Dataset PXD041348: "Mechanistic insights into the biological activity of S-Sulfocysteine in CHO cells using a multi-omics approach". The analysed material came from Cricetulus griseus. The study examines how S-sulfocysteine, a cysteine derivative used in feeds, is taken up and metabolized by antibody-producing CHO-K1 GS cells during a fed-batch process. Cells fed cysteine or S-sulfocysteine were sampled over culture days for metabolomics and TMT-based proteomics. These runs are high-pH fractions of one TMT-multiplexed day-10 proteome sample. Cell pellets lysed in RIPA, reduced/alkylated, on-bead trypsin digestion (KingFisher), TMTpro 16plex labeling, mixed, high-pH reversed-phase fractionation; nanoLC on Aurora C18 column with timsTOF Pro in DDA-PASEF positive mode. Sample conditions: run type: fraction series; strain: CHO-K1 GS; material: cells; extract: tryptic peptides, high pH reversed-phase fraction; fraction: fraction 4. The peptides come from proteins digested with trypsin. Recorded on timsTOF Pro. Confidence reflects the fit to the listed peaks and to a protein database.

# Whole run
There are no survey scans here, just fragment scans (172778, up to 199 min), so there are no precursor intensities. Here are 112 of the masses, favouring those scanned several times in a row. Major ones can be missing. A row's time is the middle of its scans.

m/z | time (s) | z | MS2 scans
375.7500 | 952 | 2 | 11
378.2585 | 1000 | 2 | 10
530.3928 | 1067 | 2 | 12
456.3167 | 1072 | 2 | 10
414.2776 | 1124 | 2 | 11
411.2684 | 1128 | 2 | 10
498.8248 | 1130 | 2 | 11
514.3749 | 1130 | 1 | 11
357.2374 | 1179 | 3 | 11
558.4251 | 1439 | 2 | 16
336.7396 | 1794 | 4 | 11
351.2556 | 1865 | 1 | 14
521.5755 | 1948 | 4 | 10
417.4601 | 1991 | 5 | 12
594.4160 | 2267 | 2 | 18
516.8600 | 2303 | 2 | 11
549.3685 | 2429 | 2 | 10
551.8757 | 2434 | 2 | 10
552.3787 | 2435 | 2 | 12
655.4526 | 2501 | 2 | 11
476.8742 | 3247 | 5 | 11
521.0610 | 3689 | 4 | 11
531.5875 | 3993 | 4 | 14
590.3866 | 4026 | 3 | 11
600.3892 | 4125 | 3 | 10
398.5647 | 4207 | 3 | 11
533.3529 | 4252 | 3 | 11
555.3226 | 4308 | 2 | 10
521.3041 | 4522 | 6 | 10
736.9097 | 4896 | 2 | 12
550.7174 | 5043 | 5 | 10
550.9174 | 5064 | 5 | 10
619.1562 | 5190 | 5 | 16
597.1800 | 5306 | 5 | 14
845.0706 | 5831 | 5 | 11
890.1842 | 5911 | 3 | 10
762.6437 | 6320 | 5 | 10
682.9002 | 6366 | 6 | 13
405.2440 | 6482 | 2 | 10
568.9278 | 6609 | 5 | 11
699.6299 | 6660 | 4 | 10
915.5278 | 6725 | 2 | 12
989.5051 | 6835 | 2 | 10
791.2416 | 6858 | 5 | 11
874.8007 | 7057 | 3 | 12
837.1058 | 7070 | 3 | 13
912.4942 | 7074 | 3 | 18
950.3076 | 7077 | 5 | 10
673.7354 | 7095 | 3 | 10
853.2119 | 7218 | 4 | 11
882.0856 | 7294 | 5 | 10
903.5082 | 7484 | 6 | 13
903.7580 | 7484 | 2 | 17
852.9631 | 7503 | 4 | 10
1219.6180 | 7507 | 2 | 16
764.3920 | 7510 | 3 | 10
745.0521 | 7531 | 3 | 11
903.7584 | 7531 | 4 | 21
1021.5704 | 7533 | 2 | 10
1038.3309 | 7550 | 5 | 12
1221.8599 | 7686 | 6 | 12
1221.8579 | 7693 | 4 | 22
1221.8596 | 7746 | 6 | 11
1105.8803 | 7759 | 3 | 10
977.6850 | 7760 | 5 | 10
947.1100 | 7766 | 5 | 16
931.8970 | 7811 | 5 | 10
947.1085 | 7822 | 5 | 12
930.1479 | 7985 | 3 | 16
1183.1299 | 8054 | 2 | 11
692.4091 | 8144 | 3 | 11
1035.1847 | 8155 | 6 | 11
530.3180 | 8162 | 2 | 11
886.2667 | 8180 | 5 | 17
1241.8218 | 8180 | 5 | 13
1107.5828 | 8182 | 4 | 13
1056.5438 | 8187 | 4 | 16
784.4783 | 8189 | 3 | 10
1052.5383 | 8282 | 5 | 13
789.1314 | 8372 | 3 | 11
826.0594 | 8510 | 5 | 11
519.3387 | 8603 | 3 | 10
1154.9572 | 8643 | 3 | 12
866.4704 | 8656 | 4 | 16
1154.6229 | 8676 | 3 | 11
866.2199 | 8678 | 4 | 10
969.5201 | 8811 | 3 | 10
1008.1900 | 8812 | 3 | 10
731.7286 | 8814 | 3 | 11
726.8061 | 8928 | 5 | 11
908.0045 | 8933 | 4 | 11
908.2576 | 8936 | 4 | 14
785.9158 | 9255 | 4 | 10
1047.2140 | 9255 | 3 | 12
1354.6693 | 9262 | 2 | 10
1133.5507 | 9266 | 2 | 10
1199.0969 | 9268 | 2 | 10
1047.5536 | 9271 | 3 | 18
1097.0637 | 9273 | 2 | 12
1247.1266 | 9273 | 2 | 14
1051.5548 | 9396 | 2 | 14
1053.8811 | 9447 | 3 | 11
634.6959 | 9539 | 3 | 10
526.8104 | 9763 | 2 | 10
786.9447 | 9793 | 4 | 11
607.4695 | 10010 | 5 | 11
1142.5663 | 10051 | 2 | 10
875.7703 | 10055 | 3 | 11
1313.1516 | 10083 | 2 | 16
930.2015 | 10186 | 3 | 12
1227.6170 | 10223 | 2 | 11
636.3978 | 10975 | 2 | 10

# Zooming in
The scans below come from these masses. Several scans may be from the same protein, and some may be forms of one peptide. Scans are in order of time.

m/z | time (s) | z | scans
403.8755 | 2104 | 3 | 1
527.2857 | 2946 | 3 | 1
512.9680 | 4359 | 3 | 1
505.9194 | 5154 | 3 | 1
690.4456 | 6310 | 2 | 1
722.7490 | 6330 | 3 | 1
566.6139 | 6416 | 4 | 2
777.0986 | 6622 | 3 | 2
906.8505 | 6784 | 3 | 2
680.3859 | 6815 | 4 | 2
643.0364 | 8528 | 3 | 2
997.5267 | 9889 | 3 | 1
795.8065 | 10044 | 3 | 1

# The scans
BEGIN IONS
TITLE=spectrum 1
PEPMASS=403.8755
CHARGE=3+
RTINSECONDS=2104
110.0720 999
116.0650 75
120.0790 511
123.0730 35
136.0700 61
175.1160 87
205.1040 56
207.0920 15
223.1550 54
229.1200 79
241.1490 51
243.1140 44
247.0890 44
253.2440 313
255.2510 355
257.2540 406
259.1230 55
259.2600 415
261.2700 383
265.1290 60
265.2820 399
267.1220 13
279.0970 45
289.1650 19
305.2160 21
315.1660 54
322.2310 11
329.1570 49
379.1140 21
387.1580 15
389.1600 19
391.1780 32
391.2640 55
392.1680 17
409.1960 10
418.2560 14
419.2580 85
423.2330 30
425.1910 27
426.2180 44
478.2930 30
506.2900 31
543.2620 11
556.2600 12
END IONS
Assigned peaks: 175.1160 y1, 289.1650 y2, 426.2180 y3, 419.2580 b1, 506.2900 b2, 409.1960 y3-NH3, 205.1040 y3-NH3^2, 556.2600 y4-NH3, 391.2640 a1, 478.2930 a2, 110.0720 Imm-H, 120.0790 Imm-F, 305.2160 cleaved tag
What it could be:
1. [TMTpro]-NSMFHNR: fairly high
Source protein: type I protein arginine methyltransferase (Prmt1, A0A8C2MIT8)

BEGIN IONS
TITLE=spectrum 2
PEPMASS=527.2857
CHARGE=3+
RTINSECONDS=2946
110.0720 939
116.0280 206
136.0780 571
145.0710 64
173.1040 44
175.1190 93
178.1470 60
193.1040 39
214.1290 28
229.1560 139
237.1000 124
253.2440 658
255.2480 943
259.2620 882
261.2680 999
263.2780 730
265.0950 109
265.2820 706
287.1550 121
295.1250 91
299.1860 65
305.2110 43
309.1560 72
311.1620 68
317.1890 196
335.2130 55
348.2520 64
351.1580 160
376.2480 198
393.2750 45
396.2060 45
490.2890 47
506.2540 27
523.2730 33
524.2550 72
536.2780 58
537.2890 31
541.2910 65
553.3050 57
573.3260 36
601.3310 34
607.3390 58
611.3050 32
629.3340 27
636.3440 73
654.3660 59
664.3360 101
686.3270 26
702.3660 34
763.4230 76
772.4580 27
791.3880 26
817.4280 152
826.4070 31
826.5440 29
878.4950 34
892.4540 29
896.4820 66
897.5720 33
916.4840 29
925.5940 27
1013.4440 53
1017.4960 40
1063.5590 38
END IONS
Assigned peaks: 175.1190 y1, 541.2910 y4, 654.3660 y5, 817.4280 y6, 916.4840 y7, 376.2480 b1, 536.2780 b2, 664.3360 b3, 763.4230 b4, 396.2060 y3-NH3, 523.2730 y4-H2O, 524.2550 y4-NH3, 348.2520 a1, 636.3440 a3, 110.0720 Imm-H, 136.0780 Imm-Y, 305.2110 cleaved tag
What it could be:
1. [TMTpro]-AC[Carbamidomethyl]QVYIQHTR: high
Source protein: Protein flightless-1 homolog (Flii, A0A9J7GHI5)

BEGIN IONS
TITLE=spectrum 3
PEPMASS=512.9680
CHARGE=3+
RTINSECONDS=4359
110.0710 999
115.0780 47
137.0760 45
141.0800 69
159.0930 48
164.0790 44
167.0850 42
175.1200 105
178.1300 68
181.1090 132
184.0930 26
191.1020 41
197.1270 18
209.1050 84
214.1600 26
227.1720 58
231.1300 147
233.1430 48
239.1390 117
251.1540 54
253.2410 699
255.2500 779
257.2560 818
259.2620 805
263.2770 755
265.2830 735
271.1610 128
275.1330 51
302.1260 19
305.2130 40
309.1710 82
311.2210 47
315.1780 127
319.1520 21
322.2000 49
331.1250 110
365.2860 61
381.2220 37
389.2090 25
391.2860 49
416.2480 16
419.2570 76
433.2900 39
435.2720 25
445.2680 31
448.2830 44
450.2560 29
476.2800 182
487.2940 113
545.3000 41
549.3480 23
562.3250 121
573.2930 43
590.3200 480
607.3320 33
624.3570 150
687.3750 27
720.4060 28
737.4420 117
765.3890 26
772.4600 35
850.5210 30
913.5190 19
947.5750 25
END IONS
Assigned peaks: 175.1200 y1, 487.2940 y4, 624.3570 y5, 737.4420 y6, 850.5210 y7, 947.5750 y8, 419.2570 b1, 476.2800 b2, 590.3200 b3, 687.3750 b4, 607.3320 y5-NH3, 720.4060 y6-NH3, 573.2930 b3-NH3, 448.2830 a2, 562.3250 a3, 435.2720 internal LLHA, 110.0710 Imm-H, 305.2130 cleaved tag
What it could be:
1. [TMTpro]-NGNPLLHAQLR: high
Source protein: Protein flightless-1 homolog (Flii, A0A9J7GHI5)

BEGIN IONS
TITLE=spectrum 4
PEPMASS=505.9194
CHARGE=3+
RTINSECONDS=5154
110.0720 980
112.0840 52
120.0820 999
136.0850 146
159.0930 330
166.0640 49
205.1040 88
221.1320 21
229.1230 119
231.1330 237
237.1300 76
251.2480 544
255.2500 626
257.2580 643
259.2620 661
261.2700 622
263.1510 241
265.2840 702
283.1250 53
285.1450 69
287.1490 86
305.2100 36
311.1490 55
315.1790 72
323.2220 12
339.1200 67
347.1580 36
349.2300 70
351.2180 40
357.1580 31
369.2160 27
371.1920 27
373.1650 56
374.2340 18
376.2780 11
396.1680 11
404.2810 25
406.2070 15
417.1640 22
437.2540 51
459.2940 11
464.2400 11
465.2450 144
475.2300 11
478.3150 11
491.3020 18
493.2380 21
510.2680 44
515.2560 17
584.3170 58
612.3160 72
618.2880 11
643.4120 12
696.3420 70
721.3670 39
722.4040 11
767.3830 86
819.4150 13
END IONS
Assigned peaks: 510.2680 y4, 696.3420 y5, 767.3830 y6, 465.2450 b1, 612.3160 b2, 406.2070 y3-NH3, 493.2380 y4-NH3, 437.2540 a1, 584.3170 a2, 110.0720 Imm-H, 120.0820 Imm-F, 159.0930 Imm-W
What it could be:
1. [TMTpro]-C[Carbamidomethyl]FHAWSTFR: fairly high
Source protein: Protein flightless-1 homolog (Flii, A0A9J7GHI5)

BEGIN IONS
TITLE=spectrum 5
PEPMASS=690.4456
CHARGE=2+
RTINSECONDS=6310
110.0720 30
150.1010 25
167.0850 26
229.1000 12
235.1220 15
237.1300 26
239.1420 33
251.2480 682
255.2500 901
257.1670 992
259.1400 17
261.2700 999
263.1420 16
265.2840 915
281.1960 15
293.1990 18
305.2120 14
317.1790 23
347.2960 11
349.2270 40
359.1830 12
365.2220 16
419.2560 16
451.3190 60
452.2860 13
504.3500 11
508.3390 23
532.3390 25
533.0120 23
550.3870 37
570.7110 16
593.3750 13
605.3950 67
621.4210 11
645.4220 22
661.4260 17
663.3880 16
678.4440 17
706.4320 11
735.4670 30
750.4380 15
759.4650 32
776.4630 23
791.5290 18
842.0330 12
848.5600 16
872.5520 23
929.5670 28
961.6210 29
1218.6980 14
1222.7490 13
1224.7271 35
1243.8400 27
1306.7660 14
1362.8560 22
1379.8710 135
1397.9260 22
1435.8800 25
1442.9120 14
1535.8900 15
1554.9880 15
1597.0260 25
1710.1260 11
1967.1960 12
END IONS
Assigned peaks: 451.3190 y1, 508.3390 y2, 621.4210 y3, 735.4670 y4, 848.5600 y5, 961.6210 y6, 419.2560 b1, 532.3390 b2, 645.4220 b3, 759.4650 b4, 872.5520 b5, 929.5670 b6, 504.3500 a2, 305.2120 cleaved tag
What it could be:
1. [TMTpro]-NLINLGK[TMTpro]: fairly high
Source protein: BAR/IMD domain-containing adapter protein 2-like 1 (H671_4g13261, A0A061I0V1)

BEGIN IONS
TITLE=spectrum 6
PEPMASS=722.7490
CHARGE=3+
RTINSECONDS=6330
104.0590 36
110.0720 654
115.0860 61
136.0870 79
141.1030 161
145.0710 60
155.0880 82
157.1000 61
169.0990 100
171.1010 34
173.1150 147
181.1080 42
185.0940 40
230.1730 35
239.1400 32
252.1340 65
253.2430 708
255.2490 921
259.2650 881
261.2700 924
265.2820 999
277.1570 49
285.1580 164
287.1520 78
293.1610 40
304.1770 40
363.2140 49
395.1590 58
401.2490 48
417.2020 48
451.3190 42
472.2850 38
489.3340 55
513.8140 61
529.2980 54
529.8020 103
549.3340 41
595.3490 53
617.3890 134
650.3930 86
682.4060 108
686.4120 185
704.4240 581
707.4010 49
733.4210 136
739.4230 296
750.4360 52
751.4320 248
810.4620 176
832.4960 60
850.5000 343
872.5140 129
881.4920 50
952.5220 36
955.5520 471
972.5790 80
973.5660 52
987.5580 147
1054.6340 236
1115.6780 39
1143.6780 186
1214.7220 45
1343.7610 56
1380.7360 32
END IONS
Assigned peaks: 451.3190 y1, 682.4060 y4, 739.4230 y5, 810.4620 y6, 881.4920 y7, 952.5220 y8, 489.3340 b2, 617.3890 b4, 704.4240 b5, 872.5140 b7, 973.5660 b8, 1143.6780 b10, 1214.7220 b11, 686.4120 b5-H2O, 955.5520 b8-H2O, 1054.6340 b9-H2O, 1115.6780 a10
What it could be:
1. [TMTpro]-LAGASPATVAAAAAGSGSK[TMTpro]: high
Source protein: Protein flightless-1 homolog (Flii, A0A9J7GHI5)

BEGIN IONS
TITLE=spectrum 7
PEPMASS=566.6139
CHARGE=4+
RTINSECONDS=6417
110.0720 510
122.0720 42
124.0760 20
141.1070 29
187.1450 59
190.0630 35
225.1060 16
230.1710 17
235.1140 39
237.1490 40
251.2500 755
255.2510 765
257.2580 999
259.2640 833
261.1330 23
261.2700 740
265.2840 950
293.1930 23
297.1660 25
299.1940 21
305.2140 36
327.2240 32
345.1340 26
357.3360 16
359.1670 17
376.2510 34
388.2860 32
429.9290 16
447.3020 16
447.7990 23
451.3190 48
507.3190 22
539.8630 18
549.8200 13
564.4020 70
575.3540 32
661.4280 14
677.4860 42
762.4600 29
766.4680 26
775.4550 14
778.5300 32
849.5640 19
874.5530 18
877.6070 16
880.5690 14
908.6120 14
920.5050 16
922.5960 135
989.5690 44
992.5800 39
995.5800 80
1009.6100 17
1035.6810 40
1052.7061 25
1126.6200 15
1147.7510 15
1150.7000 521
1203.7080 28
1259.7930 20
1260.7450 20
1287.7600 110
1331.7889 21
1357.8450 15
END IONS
Assigned peaks: 451.3190 y1, 564.4020 y2, 677.4860 y3, 778.5300 y4, 877.6070 y5, 376.2510 b1, 922.5960 b3, 1035.6810 b4, 1150.7000 b5, 1287.7600 b6, 429.9290 b6^3, 110.0720 Imm-H, 305.2140 cleaved tag
What it could be:
1. [TMTpro]-ANK[TMTpro]LDHVVTIIK[TMTpro]: high
Source protein: type I protein arginine methyltransferase (Prmt1, A0A8C2MIT8)

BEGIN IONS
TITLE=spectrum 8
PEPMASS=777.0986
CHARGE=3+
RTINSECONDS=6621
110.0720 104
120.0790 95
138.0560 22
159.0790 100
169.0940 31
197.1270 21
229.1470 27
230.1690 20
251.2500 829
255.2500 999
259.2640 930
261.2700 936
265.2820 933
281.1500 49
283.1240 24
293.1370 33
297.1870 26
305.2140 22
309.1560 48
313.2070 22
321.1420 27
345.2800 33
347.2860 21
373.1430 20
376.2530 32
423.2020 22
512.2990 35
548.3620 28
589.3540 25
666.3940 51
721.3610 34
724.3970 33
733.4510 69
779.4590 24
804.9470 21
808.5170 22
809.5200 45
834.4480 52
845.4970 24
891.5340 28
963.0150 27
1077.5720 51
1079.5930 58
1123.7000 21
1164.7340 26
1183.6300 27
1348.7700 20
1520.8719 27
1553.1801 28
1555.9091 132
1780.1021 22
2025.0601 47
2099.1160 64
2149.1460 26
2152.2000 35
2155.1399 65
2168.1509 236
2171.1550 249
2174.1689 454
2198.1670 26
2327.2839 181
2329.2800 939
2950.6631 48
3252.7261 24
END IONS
Assigned peaks: 733.4510 y4, 1348.7700 y10, 721.3610 b4, 834.4480 b5, 2329.2800 parent, 120.0790 Imm-F, 305.2140 cleaved tag
What it could be:
1. [TMTpro]-TGEEIFGTIGMRPNAK[TMTpro]: fairly high
Source protein: type I protein arginine methyltransferase (Prmt1, A0A8C2MIT8)

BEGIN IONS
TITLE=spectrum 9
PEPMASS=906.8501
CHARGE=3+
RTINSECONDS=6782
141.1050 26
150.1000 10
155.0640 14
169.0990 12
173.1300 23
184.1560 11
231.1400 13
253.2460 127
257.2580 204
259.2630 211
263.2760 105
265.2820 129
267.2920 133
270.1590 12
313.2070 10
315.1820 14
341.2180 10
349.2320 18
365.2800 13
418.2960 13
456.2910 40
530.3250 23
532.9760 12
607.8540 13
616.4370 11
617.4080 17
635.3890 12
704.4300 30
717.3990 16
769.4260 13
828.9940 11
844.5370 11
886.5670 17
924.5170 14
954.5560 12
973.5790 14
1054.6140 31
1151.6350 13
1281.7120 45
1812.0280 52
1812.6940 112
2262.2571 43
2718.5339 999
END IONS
Assigned peaks: 456.2910 y4, 717.3990 y12^2, 418.2960 b1, 704.4300 b5, 973.5790 b8, 1054.6140 b9-H2O, 2718.5339 parent
What it could be:
1. [TMTpro]-LAGASPATVAAAAAGSGSK[TMTpro]DPLAR: low
Source protein: Protein flightless-1 homolog (Flii, A0A9J7GHI5), if the peptide is right

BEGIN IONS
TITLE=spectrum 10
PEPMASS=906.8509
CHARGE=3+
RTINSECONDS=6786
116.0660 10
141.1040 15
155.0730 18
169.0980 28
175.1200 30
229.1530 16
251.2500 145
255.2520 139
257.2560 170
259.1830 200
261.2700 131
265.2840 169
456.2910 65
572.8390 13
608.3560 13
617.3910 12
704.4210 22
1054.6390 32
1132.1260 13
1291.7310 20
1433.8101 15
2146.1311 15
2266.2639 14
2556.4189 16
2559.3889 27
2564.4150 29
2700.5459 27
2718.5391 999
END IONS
Relative to scan 6, the neutral mass is about 552.31 Da heavier. The peaks in common include that scan's b4 and b5. Shifted by that mass: scan 6's y5 to 1291.7310 (y10 here), y7 to 1433.8101 (y12 here).
Assigned peaks: 175.1200 y1, 456.2910 y4, 1291.7310 y10, 1433.8101 y12, 617.3910 b4, 704.4210 b5, 1132.1260 b20^2, 1054.6390 b9-H2O, 2718.5391 parent
What it could be:
1. [TMTpro]-LAGASPATVAAAAAGSGSK[TMTpro]DPLAR: fairly high
Source protein: Protein flightless-1 homolog (Flii, A0A9J7GHI5)

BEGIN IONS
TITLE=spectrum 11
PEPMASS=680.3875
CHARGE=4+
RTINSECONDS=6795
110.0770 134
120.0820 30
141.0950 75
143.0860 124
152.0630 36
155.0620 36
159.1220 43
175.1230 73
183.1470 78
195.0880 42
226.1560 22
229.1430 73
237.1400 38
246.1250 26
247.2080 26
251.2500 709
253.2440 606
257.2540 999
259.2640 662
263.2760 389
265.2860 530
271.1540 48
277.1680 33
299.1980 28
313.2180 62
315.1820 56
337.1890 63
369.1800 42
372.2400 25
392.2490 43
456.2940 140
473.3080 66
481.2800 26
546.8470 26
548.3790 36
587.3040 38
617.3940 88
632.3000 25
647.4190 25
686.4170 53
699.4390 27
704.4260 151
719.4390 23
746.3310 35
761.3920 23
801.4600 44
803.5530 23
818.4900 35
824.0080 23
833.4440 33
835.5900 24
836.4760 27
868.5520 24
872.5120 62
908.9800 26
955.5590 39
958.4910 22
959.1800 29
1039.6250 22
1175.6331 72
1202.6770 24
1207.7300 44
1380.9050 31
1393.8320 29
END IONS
Same neutral mass as scan 10, in a different charge state and at about the same time. Recurring here: scan 10's b4, b5 and y4.
Assigned peaks: 456.2940 y4, 617.3940 b4, 704.4260 b5, 872.5120 b7, 686.4170 b5-H2O, 955.5590 b8-H2O
What it could be:
1. [TMTpro]-LAGASPATVAAAAAGSGSK[TMTpro]DPLAR: low
Source protein: Protein flightless-1 homolog (Flii, A0A9J7GHI5), if the peptide is right

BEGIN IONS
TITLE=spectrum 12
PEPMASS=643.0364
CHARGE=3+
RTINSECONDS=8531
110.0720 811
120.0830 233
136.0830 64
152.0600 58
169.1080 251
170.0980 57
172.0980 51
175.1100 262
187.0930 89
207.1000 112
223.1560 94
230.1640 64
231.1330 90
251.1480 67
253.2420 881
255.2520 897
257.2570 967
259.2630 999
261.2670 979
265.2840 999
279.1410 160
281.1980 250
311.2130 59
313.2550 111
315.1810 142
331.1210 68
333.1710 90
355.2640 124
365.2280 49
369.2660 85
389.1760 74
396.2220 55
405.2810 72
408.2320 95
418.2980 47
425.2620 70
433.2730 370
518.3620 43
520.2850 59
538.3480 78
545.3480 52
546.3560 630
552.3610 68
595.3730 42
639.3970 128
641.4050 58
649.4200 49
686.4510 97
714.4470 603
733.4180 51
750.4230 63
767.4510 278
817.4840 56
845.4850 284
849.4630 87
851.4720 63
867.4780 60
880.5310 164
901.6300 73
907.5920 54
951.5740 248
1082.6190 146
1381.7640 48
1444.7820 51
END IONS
Assigned peaks: 425.2620 y3, 538.3480 y4, 639.3970 y5, 767.4510 y6, 880.5310 y7, 951.5740 y8, 1082.6190 y9, 1381.7640 y12, 433.2730 b1, 546.3560 b2, 714.4470 b4, 845.4850 b5, 408.2320 y3-NH3, 750.4230 y6-NH3, 405.2810 a1, 518.3620 a2, 686.4510 a4, 110.0720 Imm-H
What it could be:
1. [TMTpro]-QLPAMMALQTLHLR: high
Source protein: Protein flightless-1 homolog (Flii, A0A9J7GHI5)

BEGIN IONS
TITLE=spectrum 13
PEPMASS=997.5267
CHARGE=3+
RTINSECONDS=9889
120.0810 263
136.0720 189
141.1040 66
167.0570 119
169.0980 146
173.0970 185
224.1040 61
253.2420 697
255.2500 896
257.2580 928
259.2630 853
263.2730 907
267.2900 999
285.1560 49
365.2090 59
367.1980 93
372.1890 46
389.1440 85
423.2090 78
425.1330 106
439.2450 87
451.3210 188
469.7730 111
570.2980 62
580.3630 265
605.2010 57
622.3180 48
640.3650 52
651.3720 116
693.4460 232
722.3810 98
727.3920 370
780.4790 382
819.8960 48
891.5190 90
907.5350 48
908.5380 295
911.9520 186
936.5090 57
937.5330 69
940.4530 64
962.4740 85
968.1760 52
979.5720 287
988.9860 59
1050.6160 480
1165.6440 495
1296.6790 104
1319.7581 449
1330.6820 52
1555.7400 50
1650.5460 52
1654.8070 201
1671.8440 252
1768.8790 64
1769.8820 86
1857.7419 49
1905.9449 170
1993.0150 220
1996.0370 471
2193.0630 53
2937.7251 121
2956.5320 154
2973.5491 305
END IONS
Assigned peaks: 451.3210 y1, 580.3630 y2, 693.4460 y3, 780.4790 y4, 908.5380 y5, 979.5720 y6, 1319.7581 y10, 640.3650 b3, 727.3920 b4, 937.5330 b6, 1050.6160 b7, 1165.6440 b8, 1296.6790 b9, 1671.8440 b12, 1768.8790 b13, 891.5190 y5-NH3, 651.3720 y10-H2O^2, 962.4740 y15-NH3^2, 1654.8070 b12-NH3, 372.1890 internal TAAQ, 570.2980 internal PLIDM, 120.0810 Imm-F, 1769.8820 b13 iso1
What it could be:
1. [TMTpro]-AYTSPLIDMFNNPATAAQSLEK[TMTpro]: high
Source protein: BAR/IMD domain-containing adapter protein 2-like 1 (H671_4g13261, A0A061I0V1)

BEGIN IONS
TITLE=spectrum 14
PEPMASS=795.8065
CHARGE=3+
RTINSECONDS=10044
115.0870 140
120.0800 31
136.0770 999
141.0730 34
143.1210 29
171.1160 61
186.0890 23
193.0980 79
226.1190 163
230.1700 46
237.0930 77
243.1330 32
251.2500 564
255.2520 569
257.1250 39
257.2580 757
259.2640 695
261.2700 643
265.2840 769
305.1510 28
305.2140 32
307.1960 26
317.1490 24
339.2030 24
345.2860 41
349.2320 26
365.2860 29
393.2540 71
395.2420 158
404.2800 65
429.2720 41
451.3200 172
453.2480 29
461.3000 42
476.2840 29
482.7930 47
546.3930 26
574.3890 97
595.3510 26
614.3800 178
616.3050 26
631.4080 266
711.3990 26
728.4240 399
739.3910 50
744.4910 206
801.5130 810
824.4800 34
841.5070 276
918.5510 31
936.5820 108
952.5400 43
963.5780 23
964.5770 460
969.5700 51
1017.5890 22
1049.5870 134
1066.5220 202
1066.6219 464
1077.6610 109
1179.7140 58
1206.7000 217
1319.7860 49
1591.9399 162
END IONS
Assigned peaks: 451.3200 y1, 614.3800 y2, 728.4240 y3, 841.5070 y4, 969.5700 y5, 1066.6219 y6, 1179.7140 y7, 404.2800 b1, 461.3000 b2, 574.3890 b3, 631.4080 b4, 744.4910 b5, 801.5130 b6, 964.5770 b7, 1077.6610 b8, 1206.7000 b9, 1319.7860 b10, 711.3990 y3-NH3, 824.4800 y4-NH3, 952.5400 y5-NH3, 1049.5870 y6-NH3, 546.3930 a3, 936.5820 a7, 226.1190 internal PQ, 243.1330 internal LE, 339.2030 internal LPQ, 453.2480 internal PQIN, 616.3050 internal PQINY, 136.0770 Imm-Y, 305.2140 cleaved tag
What it could be:
1. [TMTpro]-VGLGLGYLELPQINYK[TMTpro]: high
Source protein: Protein flightless-1 homolog (Flii, A0A9J7GHI5)

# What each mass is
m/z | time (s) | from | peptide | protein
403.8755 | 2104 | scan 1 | [TMTpro]-NSMFHNR | Prmt1
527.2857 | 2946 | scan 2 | [TMTpro]-AC[Carbamidomethyl]QVYIQHTR | Flii
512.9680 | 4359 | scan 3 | [TMTpro]-NGNPLLHAQLR | Flii
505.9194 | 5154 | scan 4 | [TMTpro]-C[Carbamidomethyl]FHAWSTFR | Flii
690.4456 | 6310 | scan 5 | [TMTpro]-NLINLGK[TMTpro] | BAR/IMD domain-containing adapter protein 2-like 1 (A0A061I0V1)
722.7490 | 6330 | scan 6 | [TMTpro]-LAGASPATVAAAAAGSGSK[TMTpro] | Flii
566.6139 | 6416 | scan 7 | [TMTpro]-ANK[TMTpro]LDHVVTIIK[TMTpro] | Prmt1
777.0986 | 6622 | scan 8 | [TMTpro]-TGEEIFGTIGMRPNAK[TMTpro] | Prmt1
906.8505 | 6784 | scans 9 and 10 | [TMTpro]-LAGASPATVAAAAAGSGSK[TMTpro]DPLAR | Flii
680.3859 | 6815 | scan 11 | [TMTpro]-LAGASPATVAAAAAGSGSK[TMTpro]DPLAR (uncertain) | Flii, if the peptide is right
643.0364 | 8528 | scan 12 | [TMTpro]-QLPAMMALQTLHLR | Flii
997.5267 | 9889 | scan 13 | [TMTpro]-AYTSPLIDMFNNPATAAQSLEK[TMTpro] | BAR/IMD domain-containing adapter protein 2-like 1 (A0A061I0V1)
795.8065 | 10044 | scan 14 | [TMTpro]-VGLGLGYLELPQINYK[TMTpro] | Flii

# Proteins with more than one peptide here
- Scans 1, 7 and 8: 3 peptides of type I protein arginine methyltransferase (Prmt1, A0A8C2MIT8). These scans cover residues 78-84, 132-143 and 327-342 of its 371 residues.
- Scans 2, 3, 4, 6, 10, 12 and 14: 7 peptides of Protein flightless-1 homolog (Flii, A0A9J7GHI5). These scans cover residues 182-206, 402-425, 730-745, 1224-1233 and 1258-1266 of its 1270 residues. Scans 9 and 11 may belong here too.
- Scans 5 and 13: 2 peptides of BAR/IMD domain-containing adapter protein 2-like 1 (H671_4g13261, A0A061I0V1). These scans cover residues 45-51 and 308-329 of its 531 residues.